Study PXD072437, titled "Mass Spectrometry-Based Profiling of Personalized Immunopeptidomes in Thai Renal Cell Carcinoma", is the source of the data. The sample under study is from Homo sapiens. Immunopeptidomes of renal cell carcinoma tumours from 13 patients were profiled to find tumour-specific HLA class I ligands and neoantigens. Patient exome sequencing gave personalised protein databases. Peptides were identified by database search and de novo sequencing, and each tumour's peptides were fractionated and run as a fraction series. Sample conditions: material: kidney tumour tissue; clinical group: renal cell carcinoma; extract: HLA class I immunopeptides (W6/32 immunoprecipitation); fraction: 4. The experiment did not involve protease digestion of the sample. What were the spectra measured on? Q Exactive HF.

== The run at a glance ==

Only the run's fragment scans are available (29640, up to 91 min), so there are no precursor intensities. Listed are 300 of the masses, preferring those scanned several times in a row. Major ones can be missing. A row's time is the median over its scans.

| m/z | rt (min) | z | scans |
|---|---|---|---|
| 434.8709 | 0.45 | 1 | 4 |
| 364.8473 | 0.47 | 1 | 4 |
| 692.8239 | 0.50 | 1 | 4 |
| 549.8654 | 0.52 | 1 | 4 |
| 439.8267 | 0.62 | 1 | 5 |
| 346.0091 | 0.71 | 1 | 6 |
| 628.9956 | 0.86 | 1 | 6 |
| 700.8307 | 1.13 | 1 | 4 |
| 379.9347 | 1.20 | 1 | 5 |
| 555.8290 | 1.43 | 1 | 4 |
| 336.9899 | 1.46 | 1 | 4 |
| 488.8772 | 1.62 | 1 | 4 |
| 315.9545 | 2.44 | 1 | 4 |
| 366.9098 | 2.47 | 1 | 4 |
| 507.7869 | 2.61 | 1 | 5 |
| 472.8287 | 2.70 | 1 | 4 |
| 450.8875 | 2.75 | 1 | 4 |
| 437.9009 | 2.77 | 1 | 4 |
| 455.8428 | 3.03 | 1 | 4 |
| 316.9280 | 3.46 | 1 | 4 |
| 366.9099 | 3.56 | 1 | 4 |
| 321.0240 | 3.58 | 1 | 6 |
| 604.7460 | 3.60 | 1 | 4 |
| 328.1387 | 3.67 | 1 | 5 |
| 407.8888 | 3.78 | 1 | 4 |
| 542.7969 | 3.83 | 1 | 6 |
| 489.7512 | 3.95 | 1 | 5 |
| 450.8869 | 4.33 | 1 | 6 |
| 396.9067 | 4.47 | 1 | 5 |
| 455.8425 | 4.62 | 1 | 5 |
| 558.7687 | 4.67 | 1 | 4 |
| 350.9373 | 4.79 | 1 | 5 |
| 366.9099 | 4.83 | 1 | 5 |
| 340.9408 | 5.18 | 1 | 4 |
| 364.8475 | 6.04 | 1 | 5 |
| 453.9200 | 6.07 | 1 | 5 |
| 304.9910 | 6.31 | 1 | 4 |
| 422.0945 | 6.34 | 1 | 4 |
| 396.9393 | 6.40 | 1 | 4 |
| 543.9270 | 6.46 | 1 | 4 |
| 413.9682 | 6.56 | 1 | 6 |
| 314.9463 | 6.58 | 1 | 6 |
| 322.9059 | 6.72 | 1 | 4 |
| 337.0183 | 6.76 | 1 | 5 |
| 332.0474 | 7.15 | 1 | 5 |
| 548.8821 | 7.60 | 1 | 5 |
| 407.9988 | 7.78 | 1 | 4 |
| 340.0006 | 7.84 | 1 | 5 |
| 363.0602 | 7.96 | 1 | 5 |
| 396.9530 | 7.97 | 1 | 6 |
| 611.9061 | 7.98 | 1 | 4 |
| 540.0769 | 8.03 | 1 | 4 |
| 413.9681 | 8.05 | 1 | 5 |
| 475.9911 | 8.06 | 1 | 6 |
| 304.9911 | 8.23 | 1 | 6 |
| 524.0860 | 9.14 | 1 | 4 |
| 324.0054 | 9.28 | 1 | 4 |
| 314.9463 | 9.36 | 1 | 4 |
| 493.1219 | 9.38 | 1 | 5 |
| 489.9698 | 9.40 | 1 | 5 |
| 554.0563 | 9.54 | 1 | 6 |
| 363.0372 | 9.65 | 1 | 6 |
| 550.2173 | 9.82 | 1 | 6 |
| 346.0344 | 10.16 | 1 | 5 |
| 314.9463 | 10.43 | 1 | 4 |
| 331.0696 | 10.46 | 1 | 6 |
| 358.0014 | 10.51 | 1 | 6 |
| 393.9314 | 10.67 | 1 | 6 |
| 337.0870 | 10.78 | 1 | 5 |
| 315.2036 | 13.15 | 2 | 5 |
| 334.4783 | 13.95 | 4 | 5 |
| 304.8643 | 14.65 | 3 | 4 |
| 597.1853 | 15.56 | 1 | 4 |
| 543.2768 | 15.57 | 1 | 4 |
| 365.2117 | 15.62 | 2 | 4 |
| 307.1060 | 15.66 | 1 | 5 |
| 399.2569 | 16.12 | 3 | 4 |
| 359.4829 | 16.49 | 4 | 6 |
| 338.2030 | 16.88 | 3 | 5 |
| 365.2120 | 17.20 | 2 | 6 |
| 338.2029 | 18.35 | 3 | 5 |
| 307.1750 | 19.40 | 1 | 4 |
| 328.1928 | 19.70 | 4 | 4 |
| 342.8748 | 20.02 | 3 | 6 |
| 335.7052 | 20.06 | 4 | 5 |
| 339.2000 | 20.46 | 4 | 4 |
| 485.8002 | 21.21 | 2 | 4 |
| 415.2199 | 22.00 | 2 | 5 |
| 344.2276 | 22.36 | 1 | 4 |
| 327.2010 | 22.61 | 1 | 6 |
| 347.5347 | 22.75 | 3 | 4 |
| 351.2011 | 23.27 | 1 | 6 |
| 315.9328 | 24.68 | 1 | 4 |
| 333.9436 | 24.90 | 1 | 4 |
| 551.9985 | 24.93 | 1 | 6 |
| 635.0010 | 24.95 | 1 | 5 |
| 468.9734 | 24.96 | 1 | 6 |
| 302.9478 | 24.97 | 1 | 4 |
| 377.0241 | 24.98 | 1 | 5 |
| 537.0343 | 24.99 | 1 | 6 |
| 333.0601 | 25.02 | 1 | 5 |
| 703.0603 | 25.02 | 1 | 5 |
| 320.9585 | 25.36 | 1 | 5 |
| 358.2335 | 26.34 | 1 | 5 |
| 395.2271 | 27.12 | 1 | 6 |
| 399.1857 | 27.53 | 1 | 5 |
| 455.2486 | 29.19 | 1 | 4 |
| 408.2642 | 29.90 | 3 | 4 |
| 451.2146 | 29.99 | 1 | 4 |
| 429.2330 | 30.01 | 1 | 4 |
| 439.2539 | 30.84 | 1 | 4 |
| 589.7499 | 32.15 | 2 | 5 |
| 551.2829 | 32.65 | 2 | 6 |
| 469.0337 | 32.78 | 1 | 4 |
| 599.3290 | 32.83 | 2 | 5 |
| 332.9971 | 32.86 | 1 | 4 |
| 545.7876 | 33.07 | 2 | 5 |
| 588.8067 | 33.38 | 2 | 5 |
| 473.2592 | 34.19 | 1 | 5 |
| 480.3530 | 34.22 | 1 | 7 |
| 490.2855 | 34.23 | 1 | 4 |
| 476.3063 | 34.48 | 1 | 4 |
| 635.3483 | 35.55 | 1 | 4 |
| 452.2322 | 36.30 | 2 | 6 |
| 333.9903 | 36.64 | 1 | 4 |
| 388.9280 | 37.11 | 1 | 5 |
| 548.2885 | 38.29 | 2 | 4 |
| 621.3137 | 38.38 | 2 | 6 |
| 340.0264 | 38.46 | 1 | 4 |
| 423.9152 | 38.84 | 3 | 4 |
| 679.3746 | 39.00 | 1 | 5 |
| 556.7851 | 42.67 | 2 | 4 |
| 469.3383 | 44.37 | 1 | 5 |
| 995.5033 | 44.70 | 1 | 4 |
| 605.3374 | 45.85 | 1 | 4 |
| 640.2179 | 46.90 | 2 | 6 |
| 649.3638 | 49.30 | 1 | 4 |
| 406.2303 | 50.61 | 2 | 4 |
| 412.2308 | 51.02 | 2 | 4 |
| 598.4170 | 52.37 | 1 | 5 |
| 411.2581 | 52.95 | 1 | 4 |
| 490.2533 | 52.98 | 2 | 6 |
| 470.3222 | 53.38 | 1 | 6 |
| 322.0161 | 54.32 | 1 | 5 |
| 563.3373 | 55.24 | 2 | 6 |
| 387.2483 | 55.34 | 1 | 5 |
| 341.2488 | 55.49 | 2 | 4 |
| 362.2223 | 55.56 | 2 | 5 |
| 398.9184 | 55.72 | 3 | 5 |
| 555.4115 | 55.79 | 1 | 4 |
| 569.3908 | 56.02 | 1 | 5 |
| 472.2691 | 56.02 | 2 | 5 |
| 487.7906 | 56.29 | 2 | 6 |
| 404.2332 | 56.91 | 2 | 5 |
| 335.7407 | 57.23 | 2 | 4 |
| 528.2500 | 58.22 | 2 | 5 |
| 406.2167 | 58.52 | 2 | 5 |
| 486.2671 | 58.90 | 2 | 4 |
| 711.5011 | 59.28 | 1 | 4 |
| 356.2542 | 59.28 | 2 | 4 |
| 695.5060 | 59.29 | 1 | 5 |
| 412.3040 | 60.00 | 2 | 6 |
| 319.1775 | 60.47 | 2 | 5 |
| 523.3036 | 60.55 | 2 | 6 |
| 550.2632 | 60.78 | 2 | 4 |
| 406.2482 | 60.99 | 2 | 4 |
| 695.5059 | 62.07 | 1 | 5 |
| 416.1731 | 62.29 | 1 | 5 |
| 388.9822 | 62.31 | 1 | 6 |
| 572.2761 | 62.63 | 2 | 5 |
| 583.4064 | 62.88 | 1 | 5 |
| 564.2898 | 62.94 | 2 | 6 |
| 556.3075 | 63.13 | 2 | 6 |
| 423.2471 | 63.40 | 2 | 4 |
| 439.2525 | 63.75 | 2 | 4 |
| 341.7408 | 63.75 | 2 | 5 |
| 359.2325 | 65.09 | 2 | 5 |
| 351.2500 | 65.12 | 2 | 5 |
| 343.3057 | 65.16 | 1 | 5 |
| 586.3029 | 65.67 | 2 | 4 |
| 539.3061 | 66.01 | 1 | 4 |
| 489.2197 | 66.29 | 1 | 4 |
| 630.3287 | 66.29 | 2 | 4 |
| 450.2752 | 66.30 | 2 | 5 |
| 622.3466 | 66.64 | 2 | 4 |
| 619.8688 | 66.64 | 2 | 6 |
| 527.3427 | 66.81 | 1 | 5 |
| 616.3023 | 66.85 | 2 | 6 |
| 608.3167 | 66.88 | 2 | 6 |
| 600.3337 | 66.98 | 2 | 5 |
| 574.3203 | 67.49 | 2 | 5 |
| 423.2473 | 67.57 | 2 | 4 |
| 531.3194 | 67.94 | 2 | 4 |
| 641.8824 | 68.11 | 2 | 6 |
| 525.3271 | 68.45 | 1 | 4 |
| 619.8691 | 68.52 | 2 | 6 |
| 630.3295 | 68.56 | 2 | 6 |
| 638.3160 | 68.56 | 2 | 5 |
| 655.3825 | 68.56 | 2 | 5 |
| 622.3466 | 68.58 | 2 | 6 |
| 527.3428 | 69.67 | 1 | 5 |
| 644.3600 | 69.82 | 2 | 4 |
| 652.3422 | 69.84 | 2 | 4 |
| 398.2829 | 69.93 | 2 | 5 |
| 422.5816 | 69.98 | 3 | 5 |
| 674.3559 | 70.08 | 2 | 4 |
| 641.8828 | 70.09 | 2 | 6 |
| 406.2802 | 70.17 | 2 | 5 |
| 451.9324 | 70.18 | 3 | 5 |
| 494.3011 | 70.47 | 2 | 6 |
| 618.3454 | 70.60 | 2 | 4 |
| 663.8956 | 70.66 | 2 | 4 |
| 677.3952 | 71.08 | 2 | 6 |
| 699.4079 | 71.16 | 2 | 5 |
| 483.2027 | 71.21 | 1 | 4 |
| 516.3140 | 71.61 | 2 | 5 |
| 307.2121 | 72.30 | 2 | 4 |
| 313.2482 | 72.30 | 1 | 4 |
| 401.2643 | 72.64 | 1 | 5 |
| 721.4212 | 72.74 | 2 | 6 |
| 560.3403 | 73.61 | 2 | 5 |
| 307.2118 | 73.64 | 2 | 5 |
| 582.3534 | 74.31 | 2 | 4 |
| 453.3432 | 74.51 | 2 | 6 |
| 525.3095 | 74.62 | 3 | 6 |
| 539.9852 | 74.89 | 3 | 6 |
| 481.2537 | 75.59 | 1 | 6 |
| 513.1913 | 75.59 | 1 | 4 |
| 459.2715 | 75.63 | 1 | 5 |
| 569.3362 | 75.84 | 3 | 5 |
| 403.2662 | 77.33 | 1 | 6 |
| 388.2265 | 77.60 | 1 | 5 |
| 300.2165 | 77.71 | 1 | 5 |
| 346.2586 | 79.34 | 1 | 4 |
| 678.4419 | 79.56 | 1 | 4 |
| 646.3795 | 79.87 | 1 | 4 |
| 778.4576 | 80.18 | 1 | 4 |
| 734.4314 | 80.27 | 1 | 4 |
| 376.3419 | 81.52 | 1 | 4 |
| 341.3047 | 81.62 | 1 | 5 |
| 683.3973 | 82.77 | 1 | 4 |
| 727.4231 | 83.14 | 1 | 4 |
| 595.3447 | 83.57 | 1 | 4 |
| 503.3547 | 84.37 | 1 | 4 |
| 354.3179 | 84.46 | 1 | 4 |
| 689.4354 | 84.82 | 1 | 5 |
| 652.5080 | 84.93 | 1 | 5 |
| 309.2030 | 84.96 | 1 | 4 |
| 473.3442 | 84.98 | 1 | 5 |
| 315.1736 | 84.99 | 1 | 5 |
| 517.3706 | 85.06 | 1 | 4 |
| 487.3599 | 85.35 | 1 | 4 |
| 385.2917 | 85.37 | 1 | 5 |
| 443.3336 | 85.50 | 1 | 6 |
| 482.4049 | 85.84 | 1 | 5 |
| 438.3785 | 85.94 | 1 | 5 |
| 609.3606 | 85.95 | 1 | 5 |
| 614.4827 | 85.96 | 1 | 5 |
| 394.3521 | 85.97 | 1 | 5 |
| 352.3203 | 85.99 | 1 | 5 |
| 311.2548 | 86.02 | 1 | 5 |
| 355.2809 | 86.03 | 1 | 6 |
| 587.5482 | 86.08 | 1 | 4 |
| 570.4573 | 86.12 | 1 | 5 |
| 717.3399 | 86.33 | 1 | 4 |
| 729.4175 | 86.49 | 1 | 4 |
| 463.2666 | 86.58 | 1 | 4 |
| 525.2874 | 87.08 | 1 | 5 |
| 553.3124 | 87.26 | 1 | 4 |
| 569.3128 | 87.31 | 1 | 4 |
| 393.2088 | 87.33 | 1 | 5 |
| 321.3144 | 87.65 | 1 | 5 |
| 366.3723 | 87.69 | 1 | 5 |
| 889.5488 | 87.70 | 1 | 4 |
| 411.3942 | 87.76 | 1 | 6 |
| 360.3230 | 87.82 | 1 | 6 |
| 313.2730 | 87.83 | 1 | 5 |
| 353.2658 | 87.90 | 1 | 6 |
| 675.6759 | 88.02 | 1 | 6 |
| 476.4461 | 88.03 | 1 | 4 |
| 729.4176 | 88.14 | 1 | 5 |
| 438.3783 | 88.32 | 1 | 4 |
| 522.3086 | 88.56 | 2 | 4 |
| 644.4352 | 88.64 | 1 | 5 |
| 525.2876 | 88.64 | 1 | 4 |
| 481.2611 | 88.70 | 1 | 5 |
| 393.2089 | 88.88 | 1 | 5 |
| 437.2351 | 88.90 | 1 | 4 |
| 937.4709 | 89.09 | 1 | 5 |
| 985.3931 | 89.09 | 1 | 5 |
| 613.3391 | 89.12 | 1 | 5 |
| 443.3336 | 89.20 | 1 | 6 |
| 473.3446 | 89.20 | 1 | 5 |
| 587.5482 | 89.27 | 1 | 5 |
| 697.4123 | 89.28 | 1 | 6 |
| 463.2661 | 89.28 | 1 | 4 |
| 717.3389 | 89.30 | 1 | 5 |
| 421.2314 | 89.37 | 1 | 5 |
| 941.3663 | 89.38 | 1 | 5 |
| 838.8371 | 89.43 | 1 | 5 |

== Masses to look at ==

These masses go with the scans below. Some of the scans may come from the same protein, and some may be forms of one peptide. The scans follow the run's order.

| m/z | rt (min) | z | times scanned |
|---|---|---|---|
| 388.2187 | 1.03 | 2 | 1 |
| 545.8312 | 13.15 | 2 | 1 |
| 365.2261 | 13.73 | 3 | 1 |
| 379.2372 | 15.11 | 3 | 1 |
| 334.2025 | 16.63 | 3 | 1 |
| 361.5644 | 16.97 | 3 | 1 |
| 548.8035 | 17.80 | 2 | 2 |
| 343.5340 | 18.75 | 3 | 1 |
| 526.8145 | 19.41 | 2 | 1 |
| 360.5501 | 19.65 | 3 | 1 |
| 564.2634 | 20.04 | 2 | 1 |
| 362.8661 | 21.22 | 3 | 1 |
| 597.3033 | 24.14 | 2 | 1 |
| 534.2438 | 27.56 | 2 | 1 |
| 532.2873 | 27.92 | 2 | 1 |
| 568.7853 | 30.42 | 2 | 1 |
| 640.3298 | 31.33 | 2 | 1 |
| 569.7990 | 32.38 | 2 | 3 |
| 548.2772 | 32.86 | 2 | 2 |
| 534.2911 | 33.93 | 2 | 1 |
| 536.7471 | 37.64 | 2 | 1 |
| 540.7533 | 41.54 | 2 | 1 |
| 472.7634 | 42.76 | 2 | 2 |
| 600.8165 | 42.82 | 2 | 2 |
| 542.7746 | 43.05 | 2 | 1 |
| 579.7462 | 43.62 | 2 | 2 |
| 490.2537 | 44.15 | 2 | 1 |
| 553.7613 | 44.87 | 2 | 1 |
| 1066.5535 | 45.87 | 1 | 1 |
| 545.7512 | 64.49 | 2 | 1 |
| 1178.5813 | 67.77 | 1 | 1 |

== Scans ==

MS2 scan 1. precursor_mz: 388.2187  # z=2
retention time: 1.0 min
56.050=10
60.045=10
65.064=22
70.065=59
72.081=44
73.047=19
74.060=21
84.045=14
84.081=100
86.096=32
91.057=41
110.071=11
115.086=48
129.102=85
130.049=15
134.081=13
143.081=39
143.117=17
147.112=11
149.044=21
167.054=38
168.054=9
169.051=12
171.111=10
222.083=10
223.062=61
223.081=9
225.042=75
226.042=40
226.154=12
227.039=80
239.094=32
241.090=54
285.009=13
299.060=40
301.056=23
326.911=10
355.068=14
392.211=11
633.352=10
Peak assignments: y1 +K (147.112), y4 +SSA (392.211), y7 +AAV (633.352), b2 +AA (143.081), y1-H2O (129.102), a2 (115.086), S immonium (60.045), V immonium (72.081), K-NH3 immonium (84.081)
Sequences that fit:
1) AAAAVSSAK	0.85
From: 5-formyltetrahydrofolate cyclo-ligase (MTHFS, P49914)

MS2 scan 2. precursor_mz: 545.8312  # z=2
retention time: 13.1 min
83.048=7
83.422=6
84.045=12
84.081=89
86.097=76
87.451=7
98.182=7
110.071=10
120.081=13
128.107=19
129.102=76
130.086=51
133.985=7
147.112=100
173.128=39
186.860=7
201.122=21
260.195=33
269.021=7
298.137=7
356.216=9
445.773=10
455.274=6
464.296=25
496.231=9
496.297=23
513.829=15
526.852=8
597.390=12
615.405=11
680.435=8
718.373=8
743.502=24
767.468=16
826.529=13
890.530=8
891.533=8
Peak assignments: y1 +K (147.112), y2 +L (260.195), y5 +EIL (615.405), y6 +K (743.502), y7 +M(ox) (890.530), y7²⁺ (445.773), y8²⁺ +T (496.297), b2 +VT (201.122), b6 (718.373), y1-H2O (129.102), y1-NH3 (130.086), y5-H2O (597.390), y8-CH4SO²⁺ (464.296), b7-CH4SO (767.468), a2 (173.128), parent-CH4SO²⁺ (513.829), int EIL (356.216), E-H2O immonium (84.045), K-NH3 immonium (84.081), L/I immonium (86.097), y7 13C (891.533)
Sequences that fit:
1) VTM(ox)KEILLK	0.99
From: Target of rapamycin complex 2 subunit MAPKAP1 (MAPKAP1, Q9BPZ7)

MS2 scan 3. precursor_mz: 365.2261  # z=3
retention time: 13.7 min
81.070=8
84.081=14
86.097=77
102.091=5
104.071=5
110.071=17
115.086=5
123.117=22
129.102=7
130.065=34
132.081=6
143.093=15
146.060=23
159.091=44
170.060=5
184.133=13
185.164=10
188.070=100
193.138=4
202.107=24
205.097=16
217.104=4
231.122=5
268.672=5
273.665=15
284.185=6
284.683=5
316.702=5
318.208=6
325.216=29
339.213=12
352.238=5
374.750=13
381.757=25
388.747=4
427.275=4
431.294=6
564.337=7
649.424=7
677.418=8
Peak assignments: y1 +W (205.097), b4 (427.275), b5 +H (564.337), b6 +I (677.418), b6²⁺ (339.213), b5-H2O²⁺ (273.665), a2 (115.086), a6 (649.424), K-NH3 immonium (84.081), L/I immonium (86.097), H immonium (110.071), W immonium (159.091)
Sequences that fit:
1) AARKHILVW	0.98
From: Synaptic plasticity regulator PANTS (C22orf39, Q6P5X5)

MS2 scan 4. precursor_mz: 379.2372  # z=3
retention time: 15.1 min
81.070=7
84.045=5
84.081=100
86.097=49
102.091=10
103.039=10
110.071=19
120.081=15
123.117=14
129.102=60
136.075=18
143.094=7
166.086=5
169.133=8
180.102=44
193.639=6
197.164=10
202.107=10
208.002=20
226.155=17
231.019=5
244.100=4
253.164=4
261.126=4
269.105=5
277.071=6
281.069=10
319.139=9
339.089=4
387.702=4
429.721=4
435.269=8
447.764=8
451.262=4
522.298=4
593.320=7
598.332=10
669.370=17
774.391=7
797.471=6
Peak assignments: y1 +F (166.086), y3 +IR (435.269), y4 +Y (598.332), y5 +A (669.370), y6 +K (797.471), y7²⁺ +P (447.764), K-NH3 immonium (84.081), L/I immonium (86.097), F immonium (120.081), Y immonium (136.075)
Sequences that fit:
1) KIPKAYIRF	0.99
From: Nardilysin (NRDC, O43847)

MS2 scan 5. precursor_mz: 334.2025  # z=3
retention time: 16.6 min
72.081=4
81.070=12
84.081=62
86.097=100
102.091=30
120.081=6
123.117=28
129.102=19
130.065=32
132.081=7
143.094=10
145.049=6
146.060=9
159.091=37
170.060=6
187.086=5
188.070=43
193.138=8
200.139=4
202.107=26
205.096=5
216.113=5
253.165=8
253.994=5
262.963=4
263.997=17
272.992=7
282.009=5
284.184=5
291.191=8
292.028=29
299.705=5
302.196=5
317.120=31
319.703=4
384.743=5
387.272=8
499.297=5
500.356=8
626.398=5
Peak assignments: y1 +W (205.096), b2 +KA (200.139), b6 (626.398), y1-H2O (187.086), K-NH3 immonium (84.081), L/I immonium (86.097), W immonium (159.091)
Sequences that fit:
1) KAKANLIGW	0.90
From: PH-interacting protein (PHIP, Q8WWQ0)

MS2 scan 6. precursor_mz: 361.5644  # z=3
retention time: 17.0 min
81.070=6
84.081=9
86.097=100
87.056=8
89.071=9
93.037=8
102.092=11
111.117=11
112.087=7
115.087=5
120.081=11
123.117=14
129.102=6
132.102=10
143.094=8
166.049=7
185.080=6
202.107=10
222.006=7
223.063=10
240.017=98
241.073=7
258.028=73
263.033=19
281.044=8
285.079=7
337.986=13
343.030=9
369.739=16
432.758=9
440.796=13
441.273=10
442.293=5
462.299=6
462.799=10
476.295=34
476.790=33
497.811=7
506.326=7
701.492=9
Peak assignments: y1 +L (132.102), y7²⁺ (442.293), y8²⁺ +Q (506.326), b6²⁺ (369.739), b8²⁺ +VN (476.295), y8-NH3²⁺ (497.811), L/I immonium (86.097), N immonium (87.056), R-NH3 immonium (112.087)
Sequences that fit:
1) AQRILRVNL	0.98
From: Coiled-coil domain-containing protein 71 (CCDC71, Q8IV32)

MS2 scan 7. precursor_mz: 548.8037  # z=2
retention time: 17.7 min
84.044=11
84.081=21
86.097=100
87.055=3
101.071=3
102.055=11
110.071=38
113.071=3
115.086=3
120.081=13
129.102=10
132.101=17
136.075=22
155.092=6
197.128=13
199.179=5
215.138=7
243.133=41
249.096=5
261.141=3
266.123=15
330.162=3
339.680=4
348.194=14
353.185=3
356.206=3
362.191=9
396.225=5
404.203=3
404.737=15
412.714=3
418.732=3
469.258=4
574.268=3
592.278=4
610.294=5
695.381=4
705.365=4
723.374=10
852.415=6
Peak assignments: y1 +L (132.101), y2 +E (261.141), b2 +HQ (266.123), b5 +KSE (610.294), b6 +L (723.374), b6²⁺ (362.191), b7²⁺ +L (418.732), y2-H2O (243.133), b2-NH3 (249.096), b5-H2O (592.278), b6-H2O (705.365), b6-H2O²⁺ (353.185), a6 (695.381), int SEL (330.162), E-H2O immonium (84.044), K-NH3 immonium (84.081), L/I immonium (86.097), Q immonium (101.071), E immonium (102.055), H immonium (110.071)
Sequences that fit:
1) HQKSELLEL	0.98
From: Epithelial-stromal interaction protein 1 (EPSTI1, Q96J88)

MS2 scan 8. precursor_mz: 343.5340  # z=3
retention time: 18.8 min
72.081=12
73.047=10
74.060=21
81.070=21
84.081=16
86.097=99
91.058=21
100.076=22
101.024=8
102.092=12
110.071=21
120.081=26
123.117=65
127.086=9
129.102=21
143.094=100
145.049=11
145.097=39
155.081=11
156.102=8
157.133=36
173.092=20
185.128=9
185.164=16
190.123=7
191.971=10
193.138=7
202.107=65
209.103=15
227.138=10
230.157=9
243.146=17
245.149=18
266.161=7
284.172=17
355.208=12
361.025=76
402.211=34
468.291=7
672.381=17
Peak assignments: y1²⁺ +K (74.060), y2 +H (284.172), y3 +A (355.208), y4 +L (468.291), y6 +GF (672.381), b2 +AT (173.092), y1-H2O (129.102), y2-H2O (266.161), b2-H2O (155.081), a2 (145.097), K-NH3 immonium (84.081), L/I immonium (86.097), H immonium (110.071), F immonium (120.081)
Sequences that fit:
1) ATALGFLAHK	0.99
From: Amine oxidase [flavin-containing] B (MAOB, P27338)

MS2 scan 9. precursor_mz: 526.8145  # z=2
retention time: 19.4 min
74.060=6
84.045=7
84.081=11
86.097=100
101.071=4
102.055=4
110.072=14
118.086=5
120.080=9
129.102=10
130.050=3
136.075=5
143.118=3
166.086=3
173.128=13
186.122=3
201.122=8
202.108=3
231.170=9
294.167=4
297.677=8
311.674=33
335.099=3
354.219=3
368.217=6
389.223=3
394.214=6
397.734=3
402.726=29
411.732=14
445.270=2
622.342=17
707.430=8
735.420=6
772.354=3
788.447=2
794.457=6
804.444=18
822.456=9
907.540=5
Peak assignments: y1 +V (118.086), y2 +L (231.170), b2 +HR (294.167), b5 +SLQ (622.342), b5²⁺ (311.674), b6 +L (735.420), b6²⁺ (368.217), b7 +S (822.456), b7²⁺ (411.732), b7-H2O (804.444), b7-H2O²⁺ (402.726), a6 (707.430), a7 (794.457), int SL-CO (173.128), int SL (201.122), Q-NH3 immonium (84.045), L/I immonium (86.097), Q immonium (101.071), H immonium (110.072)
Sequences that fit:
1) HRSLQLSLV	0.85
From: Immediate early response gene 2 protein (IER2, Q9BTL4)

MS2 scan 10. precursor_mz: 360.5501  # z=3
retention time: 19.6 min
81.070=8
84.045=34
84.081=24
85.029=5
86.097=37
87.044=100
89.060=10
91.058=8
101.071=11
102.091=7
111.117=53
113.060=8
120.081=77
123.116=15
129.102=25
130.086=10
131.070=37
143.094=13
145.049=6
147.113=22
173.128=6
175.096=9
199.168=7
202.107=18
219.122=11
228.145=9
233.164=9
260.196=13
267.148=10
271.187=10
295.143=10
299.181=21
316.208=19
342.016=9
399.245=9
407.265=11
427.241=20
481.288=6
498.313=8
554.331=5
Peak assignments: y1 +K (147.113), y2 +L (260.196), y3 +F (407.265), y4 +F (554.331), b2 +RA (228.145), b3 +A (299.181), b4 +Q (427.241), y1-H2O (129.102), y1-NH3 (130.086), a3 (271.187), a4 (399.245), Q-NH3 immonium (84.045), K-NH3 immonium (84.081), L/I immonium (86.097), Q immonium (101.071), F immonium (120.081)
Sequences that fit:
1) RAAQVFFLK	0.99
From: Dual specificity protein phosphatase 1 (DUSP1, P28562)

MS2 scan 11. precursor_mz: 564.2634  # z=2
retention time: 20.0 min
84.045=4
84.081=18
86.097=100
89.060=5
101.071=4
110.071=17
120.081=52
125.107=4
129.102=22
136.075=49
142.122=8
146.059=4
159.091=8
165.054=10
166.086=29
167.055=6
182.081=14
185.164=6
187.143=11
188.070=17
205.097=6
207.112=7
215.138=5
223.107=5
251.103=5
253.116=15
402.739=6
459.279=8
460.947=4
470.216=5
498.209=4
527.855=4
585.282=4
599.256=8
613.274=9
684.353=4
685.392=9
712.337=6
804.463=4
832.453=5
Peak assignments: y1 +F (166.086), y2 +S (253.116), b2 +LT (215.138), b5 +M(ox)NH (613.274), b6 +V (712.337), a2 (187.143), a5 (585.282), int YS-CO (223.107), int YS (251.103), int M(ox)NHV (498.209), L/I immonium (86.097), H immonium (110.071), F immonium (120.081), Y immonium (136.075)
Sequences that fit:
1) LTM(ox)NHVYSF	0.98
From: Nck-associated protein 1-like (NCKAP1L, P55160)

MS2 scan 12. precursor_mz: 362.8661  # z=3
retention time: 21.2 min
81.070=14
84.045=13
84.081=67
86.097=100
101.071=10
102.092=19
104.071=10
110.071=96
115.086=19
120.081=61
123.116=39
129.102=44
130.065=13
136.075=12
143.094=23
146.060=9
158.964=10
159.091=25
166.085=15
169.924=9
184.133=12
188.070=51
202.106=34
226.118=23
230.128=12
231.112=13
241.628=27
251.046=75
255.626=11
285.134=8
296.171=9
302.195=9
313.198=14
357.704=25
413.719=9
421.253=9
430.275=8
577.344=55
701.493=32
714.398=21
Peak assignments: y1 +F (166.085), y3 +RV (421.253), y5 +GV (577.344), y6 +H (714.398), y6²⁺ (357.704), b2 +PQ (226.118), b4²⁺ +FH (255.626), int GVR (313.198), Q-NH3 immonium (84.045), Q immonium (101.071), H immonium (110.071), F immonium (120.081)
Sequences that fit:
1) PQFHGVRVF	0.99
From: ORM1-like protein 2 (ORMDL2, Q53FV1)

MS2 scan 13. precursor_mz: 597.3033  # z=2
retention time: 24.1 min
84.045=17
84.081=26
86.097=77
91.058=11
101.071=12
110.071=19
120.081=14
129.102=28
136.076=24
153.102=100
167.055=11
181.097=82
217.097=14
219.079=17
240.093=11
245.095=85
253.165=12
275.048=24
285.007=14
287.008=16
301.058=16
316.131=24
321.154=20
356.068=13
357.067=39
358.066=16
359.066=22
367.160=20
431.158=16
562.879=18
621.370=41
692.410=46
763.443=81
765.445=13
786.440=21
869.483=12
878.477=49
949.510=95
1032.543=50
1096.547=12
Peak assignments: y5 (621.370), y6 +A (692.410), y7 +A (763.443), y8 +D (878.477), y9 +A (949.510), y10 +M(ox) (1096.547), b2 +PM(ox) (245.095), b3 +A (316.131), b4 +D (431.158), y2-NH3 (321.154), y10-CH4SO (1032.543), b2-CH4SO (181.097), b4-CH4SO (367.160), a2 (217.097), int M(ox)A (219.079), L/I immonium (86.097), Y immonium (136.076)
Sequences that fit:
1) PM(ox)ADAAGIIRY	0.99
From: Integrin alpha-X (ITGAX, P20702)

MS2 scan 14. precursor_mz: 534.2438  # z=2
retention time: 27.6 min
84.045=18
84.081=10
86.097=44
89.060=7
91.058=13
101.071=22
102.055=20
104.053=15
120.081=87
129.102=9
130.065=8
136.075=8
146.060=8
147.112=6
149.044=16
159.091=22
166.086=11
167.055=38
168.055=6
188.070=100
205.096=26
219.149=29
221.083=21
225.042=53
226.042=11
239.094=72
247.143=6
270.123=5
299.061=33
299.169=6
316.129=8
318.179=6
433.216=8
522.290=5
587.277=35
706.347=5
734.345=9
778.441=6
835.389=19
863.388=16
Peak assignments: y1 +W (205.096), b5 (587.277), b6 +F (734.345), b7 +E (863.388), y2-H2O (316.129), a6 (706.347), a7 (835.389), E-H2O immonium (84.045), E immonium (102.055), F immonium (120.081), W immonium (159.091)
Sequences that fit:
1) VSREDFEW	0.80
From: Sphingolipid delta(4)-desaturase DES1 (DEGS1, O15121), if the peptide is right

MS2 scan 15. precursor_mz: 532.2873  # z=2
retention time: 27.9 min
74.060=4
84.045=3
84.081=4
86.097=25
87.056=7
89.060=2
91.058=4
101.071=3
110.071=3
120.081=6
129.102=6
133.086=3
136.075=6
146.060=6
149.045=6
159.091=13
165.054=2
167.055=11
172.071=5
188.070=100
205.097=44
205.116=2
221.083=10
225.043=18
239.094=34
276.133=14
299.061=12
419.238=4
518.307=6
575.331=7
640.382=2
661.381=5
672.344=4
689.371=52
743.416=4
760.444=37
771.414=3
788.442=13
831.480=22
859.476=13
Peak assignments: y1 +W (205.097), y2 +A (276.133), b3 +RVY (419.238), b4 +V (518.307), b5 +G (575.331), b6 +N (689.371), b7 +V (788.442), b8 +A (859.476), b6-NH3 (672.344), b7-NH3 (771.414), a6 (661.381), a7 (760.444), a8 (831.480), N immonium (87.056), Y immonium (136.075), W immonium (159.091)
Sequences that fit:
1) RVYVGNVAW	0.99
From: 3 beta-hydroxysteroid dehydrogenase type 7 (HSD3B7, Q9H2F3)

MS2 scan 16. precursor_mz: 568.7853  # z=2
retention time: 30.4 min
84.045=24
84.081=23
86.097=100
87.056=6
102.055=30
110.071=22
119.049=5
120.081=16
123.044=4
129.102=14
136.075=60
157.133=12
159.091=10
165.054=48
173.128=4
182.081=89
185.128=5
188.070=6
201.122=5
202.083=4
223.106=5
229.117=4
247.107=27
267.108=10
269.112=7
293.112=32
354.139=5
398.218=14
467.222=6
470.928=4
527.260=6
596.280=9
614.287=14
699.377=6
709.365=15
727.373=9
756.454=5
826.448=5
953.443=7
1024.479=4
Peak assignments: y1 +Y (182.081), b3 +FLH (398.218), b4 +E (527.260), b5 +S (614.287), b6 +L (727.373), b7 +V (826.448), y2-H2O (293.112), b5-H2O (596.280), b6-H2O (709.365), a6 (699.377), int SL-CO (173.128), int SL (201.122), int VE (229.117), int HE (267.108), int HES (354.139), int LHES (467.222), E-H2O immonium (84.045), L/I immonium (86.097), E immonium (102.055), H immonium (110.071), F immonium (120.081), Y immonium (136.075)
Sequences that fit:
1) FLHESLVEY	0.99
From: DNA-directed RNA polymerase III subunit RPC2 (POLR3B, Q9NW08)

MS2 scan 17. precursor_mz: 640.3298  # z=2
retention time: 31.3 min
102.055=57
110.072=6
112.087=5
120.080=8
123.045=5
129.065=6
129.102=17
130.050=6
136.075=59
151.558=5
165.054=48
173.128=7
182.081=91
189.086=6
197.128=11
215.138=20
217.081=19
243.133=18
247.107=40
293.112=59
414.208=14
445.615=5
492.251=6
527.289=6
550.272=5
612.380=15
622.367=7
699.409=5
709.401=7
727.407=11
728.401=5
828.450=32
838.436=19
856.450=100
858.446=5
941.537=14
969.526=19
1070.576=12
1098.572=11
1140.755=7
Peak assignments: y1 +Y (182.081), b3 +EQR (414.208), b4 +L (527.289), b6 +IS (727.407), b7 +E (856.450), b8 +I (969.526), b9 +E (1098.572), y2-H2O (293.112), b5-H2O (622.367), b6-H2O (709.401), b7-H2O (838.436), a1 (102.055), a6 (699.409), a7 (828.450), a8 (941.537), a9 (1070.576), int SE-CO (189.086), int EI-CO (215.138), int SE (217.081), int EI (243.133), R-NH3 immonium (112.087), Y immonium (136.075)
Sequences that fit:
1) EQRLISEIEY	0.99
From: Palladin (PALLD, Q8WX93)

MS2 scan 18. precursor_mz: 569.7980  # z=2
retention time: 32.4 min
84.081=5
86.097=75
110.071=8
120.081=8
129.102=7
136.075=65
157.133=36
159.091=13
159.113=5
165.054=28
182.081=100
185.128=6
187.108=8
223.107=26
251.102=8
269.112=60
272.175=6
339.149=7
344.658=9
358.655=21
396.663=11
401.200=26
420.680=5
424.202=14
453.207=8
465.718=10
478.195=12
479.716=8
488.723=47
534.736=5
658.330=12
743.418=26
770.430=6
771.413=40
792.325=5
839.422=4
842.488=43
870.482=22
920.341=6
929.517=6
Peak assignments: y1 +Y (182.081), y2 +S (269.112), y7 (839.422), b5 (658.330), b6 +L (771.413), b7 +V (870.482), y2-H2O (251.102), a2 (272.175), a6 (743.418), a7 (842.488), int VS-CO (159.113), int VS (187.108), L/I immonium (86.097), Y immonium (136.075), W immonium (159.091)
Sequences that fit:
1) WIRDSLVSY	0.99
From: Adhesion G-protein coupled receptor G1 (ADGRG1, Q9Y653)

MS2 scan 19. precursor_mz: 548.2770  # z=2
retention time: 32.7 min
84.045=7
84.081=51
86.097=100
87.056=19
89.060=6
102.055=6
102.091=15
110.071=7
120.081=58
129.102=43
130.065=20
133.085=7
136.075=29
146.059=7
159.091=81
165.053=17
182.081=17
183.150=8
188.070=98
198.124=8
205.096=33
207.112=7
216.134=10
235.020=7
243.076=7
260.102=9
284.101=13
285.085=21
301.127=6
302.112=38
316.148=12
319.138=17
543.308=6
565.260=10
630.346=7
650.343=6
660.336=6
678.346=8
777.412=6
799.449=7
Peak assignments: y1 +W (205.096), y2 +N (319.138), b5 (565.260), b6 +L (678.346), b7 +V (777.412), y2-H2O (301.127), y2-NH3 (302.112), b6-H2O (660.336), a2 (207.112), int SK-H2O (198.124), int SK (216.134), int SDL (316.148), K-NH3 immonium (84.081), L/I immonium (86.097), N immonium (87.056), F immonium (120.081), W immonium (159.091)
Sequences that fit:
1) FSKSDLVNW	0.98
From: Nardilysin (NRDC, O43847)

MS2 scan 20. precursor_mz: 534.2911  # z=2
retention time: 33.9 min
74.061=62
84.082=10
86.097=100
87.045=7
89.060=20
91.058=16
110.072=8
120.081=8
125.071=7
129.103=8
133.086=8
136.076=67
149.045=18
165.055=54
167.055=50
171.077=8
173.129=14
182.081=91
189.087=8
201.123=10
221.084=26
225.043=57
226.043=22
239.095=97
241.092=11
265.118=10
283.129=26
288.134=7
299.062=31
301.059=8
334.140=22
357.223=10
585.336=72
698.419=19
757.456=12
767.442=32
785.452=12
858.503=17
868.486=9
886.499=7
Peak assignments: y1 +Y (182.081), y2 +T (283.129), b2 +SL (201.123), b3 +R (357.223), b5 +ID (585.336), b6 +L (698.419), b7 +S (785.452), b8 +T (886.499), y2-H2O (265.118), b7-H2O (767.442), b8-H2O (868.486), a2 (173.129), a7 (757.456), a8 (858.503), int ST-H2O (171.077), int ST (189.087), T immonium (74.061), L/I immonium (86.097), Y immonium (136.076)
Sequences that fit:
1) SLRIDLSTY	0.99
From: Protein unc-13 homolog B (UNC13B, O14795)

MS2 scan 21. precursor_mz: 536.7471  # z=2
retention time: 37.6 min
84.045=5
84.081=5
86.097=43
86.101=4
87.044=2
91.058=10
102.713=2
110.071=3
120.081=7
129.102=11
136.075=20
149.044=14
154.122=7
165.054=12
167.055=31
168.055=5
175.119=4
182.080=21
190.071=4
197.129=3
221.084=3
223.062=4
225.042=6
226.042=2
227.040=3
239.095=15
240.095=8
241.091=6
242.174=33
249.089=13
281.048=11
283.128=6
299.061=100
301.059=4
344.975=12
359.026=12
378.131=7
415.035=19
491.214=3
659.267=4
Peak assignments: y1 +Y (182.080), y2 +T (283.128), b2 +M(ox)T (249.089), b3 +E (378.131), b4 +I (491.214), b6-H2O (659.267), E-H2O immonium (84.045), L/I immonium (86.097), Y immonium (136.075)
Sequences that fit:
1) M(ox)TEIADLTY	0.90
From: Epsin-2 (EPN2, O95208)

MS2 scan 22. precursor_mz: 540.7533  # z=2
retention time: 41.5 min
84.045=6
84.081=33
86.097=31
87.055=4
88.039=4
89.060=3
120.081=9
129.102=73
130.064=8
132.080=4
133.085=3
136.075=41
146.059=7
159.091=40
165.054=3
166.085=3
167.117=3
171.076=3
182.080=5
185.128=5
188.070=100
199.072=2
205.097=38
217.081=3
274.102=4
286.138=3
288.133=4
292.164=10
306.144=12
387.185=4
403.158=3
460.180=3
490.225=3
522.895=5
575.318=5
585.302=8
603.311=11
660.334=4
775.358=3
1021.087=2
Peak assignments: y1 +W (205.097), y2 +T (306.144), b2 +(pyro)-QS (199.072), b4 +YK (490.225), b5 +I (603.311), b6 +G (660.334), b7 +D (775.358), y2-H2O (288.133), y3-H2O (403.158), y4-H2O (460.180), b5-H2O (585.302), a1 (84.045), a2 (171.076), a5 (575.318), int DT (217.081), int GDT (274.102), int IGD (286.138), int YK (292.164), int IGDT (387.185), K-NH3 immonium (84.081), L/I immonium (86.097), D immonium (88.039), Y immonium (136.075), W immonium (159.091)
Sequences that fit:
1) (pyro)-QSYKIGDTW	0.99
From: Fibronectin (FN1, P02751)

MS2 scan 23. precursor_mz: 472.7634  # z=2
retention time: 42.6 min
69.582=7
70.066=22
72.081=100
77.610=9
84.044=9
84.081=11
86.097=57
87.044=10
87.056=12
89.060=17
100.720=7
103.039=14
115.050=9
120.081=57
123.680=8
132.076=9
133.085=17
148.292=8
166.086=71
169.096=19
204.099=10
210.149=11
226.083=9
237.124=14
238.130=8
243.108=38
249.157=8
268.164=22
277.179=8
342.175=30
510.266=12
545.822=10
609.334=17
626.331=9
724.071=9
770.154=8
Peak assignments: y1 +F (166.086), y2 +A (237.124), b2 +NQ (243.108), b3 +V (342.175), b5 +PA (510.266), b6 +V (609.334), b2-NH3 (226.083), a1 (87.056), int PA (169.096), int VPA (268.164), P immonium (70.066), V immonium (72.081), Q-NH3 immonium (84.044), F immonium (120.081)
Sequences that fit:
1) NQVPAVVAF	0.99
From: Nidogen-1 (NID1, P14543)

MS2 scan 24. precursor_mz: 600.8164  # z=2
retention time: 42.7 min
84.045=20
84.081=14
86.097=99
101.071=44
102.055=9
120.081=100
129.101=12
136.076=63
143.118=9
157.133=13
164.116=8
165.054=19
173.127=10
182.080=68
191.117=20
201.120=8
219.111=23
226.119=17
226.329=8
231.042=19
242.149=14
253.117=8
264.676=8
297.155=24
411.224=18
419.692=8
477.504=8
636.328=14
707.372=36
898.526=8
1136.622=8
Peak assignments: y1 +Y (182.080), y2 +A (253.117), b2 +PQ (226.119), b3 +A (297.155), b6 +PLE (636.328), b7 +A (707.372), int IQ (242.149), int APLE (411.224), E-H2O immonium (84.045), L/I immonium (86.097), Q immonium (101.071), E immonium (102.055), Y immonium (136.076)
Sequences that fit:
1) PQAPLEAIQAY	0.99
From: E3 ubiquitin-protein ligase RNF213 (RNF213, Q63HN8)

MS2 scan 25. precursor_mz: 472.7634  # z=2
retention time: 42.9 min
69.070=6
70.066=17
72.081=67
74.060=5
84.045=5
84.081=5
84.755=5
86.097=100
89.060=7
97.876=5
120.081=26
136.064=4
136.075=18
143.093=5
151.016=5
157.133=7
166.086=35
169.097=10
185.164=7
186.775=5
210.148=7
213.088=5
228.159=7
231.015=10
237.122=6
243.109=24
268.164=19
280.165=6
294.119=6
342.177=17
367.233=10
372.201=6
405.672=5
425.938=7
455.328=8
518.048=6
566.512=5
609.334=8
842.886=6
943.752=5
Same precursor as scan 23 and at about the same time. The peaks in common include that scan's b2, b3, b6, y1 and y2.
Peak assignments: y1 +F (166.086), y2 +A (237.122), b2 +NQ (243.109), b3 +V (342.177), b6 +PAV (609.334), int VPA (268.164), int VPAV (367.233), P immonium (70.066), V immonium (72.081), Q-NH3 immonium (84.045), F immonium (120.081)
Sequences that fit:
1) NQVPAVVAF	0.98
From: Nidogen-1 (NID1, P14543)

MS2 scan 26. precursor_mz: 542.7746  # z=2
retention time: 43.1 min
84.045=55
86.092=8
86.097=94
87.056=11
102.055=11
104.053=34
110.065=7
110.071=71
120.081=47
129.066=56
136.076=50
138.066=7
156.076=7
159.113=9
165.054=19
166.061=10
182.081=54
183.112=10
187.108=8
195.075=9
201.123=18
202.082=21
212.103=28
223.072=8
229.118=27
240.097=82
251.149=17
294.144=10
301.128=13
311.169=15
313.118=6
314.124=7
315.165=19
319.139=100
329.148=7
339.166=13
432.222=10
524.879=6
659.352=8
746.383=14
Peak assignments: y1 +Y (182.081), y2 +H (319.139), y3 +I (432.222), y5 +NL (659.352), y6 +S (746.383), b2 +(pyro)-QQ (240.097), b3 +V (339.166), y2-H2O (301.128), b2-NH3 (223.072), a1 (84.045), a2 (212.103), a3 (311.169), int VS-CO (159.113), int VS (187.108), int SN (202.082), int IH (251.149), int QVS (315.165), L/I immonium (86.097), N immonium (87.056), H immonium (110.071), Y immonium (136.076)
Sequences that fit:
1) (pyro)-QQVSNLIHY	0.99
From: Neutral cholesterol ester hydrolase 1 (NCEH1, Q6PIU2)

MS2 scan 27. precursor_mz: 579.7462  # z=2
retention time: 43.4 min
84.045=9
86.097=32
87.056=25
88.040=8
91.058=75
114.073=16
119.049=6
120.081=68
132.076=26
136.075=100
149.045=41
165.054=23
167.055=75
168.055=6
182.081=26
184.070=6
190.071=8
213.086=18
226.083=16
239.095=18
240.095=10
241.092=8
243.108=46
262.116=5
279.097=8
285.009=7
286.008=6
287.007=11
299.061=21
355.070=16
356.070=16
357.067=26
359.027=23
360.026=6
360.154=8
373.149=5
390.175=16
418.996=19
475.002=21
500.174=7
Peak assignments: y1 +Y (182.081), b2 +NQ (243.108), b3 +F (390.175), y2-NH3 (279.097), b2-NH3 (226.083), b3-NH3 (373.149), a1 (87.056), int FPD (360.154), Q-NH3 immonium (84.045), D immonium (88.040), F immonium (120.081), Y immonium (136.075)
Sequences that fit:
1) NQFPDFNNY	0.90
From: Transportin-2 (TNPO2, O14787)

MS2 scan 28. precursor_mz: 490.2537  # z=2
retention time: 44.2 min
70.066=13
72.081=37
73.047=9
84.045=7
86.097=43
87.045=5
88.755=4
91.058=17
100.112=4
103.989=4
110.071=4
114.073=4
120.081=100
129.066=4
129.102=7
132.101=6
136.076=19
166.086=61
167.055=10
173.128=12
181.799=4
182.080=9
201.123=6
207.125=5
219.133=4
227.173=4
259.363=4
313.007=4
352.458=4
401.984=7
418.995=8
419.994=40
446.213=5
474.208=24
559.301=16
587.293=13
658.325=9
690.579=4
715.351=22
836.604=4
Peak assignments: y1 +F (166.086), b4 (474.208), b5 +I (587.293), b6 +A (658.325), b7 +G (715.351), a1 (84.045), a4 (446.213), a5 (559.301), int AG (129.066), P immonium (70.066), V immonium (72.081), L/I immonium (86.097), H immonium (110.071), F immonium (120.081)
Sequences that fit:
1) (pyro)-QQPHIAGVF	0.95
From: Pumilio homolog 2 (PUM2, Q8TB72)

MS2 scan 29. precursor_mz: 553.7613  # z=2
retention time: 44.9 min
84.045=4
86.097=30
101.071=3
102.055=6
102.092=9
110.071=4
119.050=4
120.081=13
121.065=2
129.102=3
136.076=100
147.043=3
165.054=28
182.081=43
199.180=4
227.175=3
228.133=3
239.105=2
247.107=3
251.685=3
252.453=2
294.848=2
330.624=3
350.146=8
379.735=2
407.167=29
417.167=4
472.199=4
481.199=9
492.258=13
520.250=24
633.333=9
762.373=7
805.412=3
Peak assignments: y1 +Y (182.081), b3 +(pyro)-QTH (350.146), b4 +G (407.167), b5 +I (520.250), b6 +L (633.333), b7 +E (762.373), a1 (84.045), a5 (492.258), int IL-CO (199.180), int IL (227.175), L/I immonium (86.097), Q immonium (101.071), E immonium (102.055), H immonium (110.071), Y immonium (136.076)
Sequences that fit:
1) (pyro)-QTHGILEYY	0.99
From: Probable ATP-dependent RNA helicase DDX41 (DDX41, Q9UJV9)

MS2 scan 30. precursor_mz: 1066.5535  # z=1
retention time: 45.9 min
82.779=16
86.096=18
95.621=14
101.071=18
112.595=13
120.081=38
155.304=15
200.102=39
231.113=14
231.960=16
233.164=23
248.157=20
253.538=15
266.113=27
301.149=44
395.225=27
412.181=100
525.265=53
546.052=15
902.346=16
Peak assignments: y2 +TK (248.157), y3 +F (395.225), b4 (412.181), b5 +I (525.265), int AQ (200.102), int TAQ (301.149), L/I immonium (86.096), Q immonium (101.071), F immonium (120.081)
Sequences that fit:
1) (pyro)-QTAQIFFTK	0.95
From: SPRY domain-containing protein 3 (SPRYD3, Q8NCJ5)

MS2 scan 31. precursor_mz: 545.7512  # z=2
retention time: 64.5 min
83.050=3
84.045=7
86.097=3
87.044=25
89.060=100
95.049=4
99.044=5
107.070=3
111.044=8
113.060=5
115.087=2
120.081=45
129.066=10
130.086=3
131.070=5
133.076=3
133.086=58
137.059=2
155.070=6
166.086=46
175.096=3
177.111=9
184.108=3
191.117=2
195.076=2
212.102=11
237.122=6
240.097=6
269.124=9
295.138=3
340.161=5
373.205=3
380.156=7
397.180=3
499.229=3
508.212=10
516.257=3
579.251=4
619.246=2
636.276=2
Peak assignments: y1 +F (166.086), y2 +A (237.122), b2 +(pyro)-QQ (240.097), b5 +PNG (508.212), b6 +A (579.251), b7 +G (636.276), b7-NH3 (619.246), a1 (84.045), a2 (212.102), int PNG (269.124), int QPN (340.161), int QPNG (397.180), F immonium (120.081)
Sequences that fit:
1) (pyro)-QQPNGAGFAAF	0.99
From: Arf-GAP domain and FG repeat-containing protein 1 (AGFG1, P52594)

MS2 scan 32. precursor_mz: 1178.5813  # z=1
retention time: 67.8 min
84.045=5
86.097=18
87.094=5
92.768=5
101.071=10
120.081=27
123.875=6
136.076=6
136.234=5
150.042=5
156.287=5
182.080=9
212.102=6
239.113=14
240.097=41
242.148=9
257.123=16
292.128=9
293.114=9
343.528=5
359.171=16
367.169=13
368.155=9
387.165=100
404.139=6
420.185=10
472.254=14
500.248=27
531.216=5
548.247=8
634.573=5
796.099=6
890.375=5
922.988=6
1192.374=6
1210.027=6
Peak assignments: y1 +Y (182.080), b2 +(pyro)-QQ (240.097), b3 +F (387.165), b4 +L (500.248), y2-H2O (292.128), y3-H2O (420.185), y4-H2O (548.247), a1 (84.045), a2 (212.102), a3 (359.171), a4 (472.254), int IQ (242.148), int QQ (257.123), L/I immonium (86.097), Q immonium (101.071), F immonium (120.081), Y immonium (136.076)
Sequences that fit:
1) (pyro)-QQFLIQQQY	0.95
From: GRB10-interacting GYF protein 2 (GIGYF2, Q6Y7W6)

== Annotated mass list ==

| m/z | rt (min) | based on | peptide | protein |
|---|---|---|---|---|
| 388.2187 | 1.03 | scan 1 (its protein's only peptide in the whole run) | AAAAVSSAK | MTHFS (rests on one peptide) |
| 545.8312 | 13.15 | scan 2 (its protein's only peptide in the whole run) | VTM(ox)KEILLK | MAPKAP1 (rests on one peptide) |
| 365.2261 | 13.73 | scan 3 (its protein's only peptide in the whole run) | AARKHILVW | C22orf39 (rests on one peptide) |
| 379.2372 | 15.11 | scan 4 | KIPKAYIRF | NRDC |
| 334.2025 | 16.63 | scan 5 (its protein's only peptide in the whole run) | KAKANLIGW | PHIP (rests on one peptide) |
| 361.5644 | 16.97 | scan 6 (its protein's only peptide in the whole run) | AQRILRVNL | CCDC71 (rests on one peptide) |
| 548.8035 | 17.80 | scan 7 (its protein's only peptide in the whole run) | HQKSELLEL | EPSTI1 (rests on one peptide) |
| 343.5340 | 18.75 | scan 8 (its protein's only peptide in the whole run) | ATALGFLAHK | MAOB (rests on one peptide) |
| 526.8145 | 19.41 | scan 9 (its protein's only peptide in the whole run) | HRSLQLSLV | IER2 (rests on one peptide) |
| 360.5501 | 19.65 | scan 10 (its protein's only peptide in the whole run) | RAAQVFFLK | DUSP1 (rests on one peptide) |
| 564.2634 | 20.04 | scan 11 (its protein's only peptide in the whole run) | LTM(ox)NHVYSF | NCKAP1L (rests on one peptide) |
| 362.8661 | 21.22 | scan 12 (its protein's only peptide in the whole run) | PQFHGVRVF | ORMDL2 (rests on one peptide) |
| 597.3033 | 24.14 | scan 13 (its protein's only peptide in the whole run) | PM(ox)ADAAGIIRY | ITGAX (rests on one peptide) |
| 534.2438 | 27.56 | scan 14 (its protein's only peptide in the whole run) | VSREDFEW (uncertain) | DEGS1, if the peptide is right (rests on one peptide) |
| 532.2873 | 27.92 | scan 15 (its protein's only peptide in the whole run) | RVYVGNVAW | HSD3B7 (rests on one peptide) |
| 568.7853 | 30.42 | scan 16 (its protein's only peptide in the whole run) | FLHESLVEY | POLR3B (rests on one peptide) |
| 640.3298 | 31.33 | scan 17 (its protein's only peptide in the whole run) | EQRLISEIEY | PALLD (rests on one peptide) |
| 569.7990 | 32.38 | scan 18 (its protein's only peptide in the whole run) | WIRDSLVSY | ADGRG1 (rests on one peptide) |
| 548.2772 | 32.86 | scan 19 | FSKSDLVNW | NRDC |
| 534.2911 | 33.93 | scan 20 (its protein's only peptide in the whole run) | SLRIDLSTY | UNC13B (rests on one peptide) |
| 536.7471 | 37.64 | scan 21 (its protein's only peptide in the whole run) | M(ox)TEIADLTY | EPN2 (rests on one peptide) |
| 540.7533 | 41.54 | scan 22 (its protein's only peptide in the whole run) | (pyro)-QSYKIGDTW | FN1 (rests on one peptide) |
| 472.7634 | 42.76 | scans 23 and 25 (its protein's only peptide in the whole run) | NQVPAVVAF | NID1 (rests on one peptide) |
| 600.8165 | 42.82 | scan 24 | PQAPLEAIQAY | RNF213 |
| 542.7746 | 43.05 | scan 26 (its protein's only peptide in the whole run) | (pyro)-QQVSNLIHY | NCEH1 (rests on one peptide) |
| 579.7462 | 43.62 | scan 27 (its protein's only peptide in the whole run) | NQFPDFNNY | TNPO2 (rests on one peptide) |
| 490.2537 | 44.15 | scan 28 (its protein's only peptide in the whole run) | (pyro)-QQPHIAGVF | PUM2 (rests on one peptide) |
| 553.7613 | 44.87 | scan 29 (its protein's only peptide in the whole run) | (pyro)-QTHGILEYY | DDX41 (rests on one peptide) |
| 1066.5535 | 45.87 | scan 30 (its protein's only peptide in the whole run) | (pyro)-QTAQIFFTK | SPRYD3 (rests on one peptide) |
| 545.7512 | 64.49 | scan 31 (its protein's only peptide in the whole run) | (pyro)-QQPNGAGFAAF | AGFG1 (rests on one peptide) |
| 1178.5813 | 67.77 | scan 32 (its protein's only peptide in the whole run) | (pyro)-QQFLIQQQY | GIGYF2 (rests on one peptide) |

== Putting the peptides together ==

- Scans 4 and 19: 2 peptides of Nardilysin (NRDC, O43847). These scans cover residues 700-708 and 1063-1071 of its 1151 residues.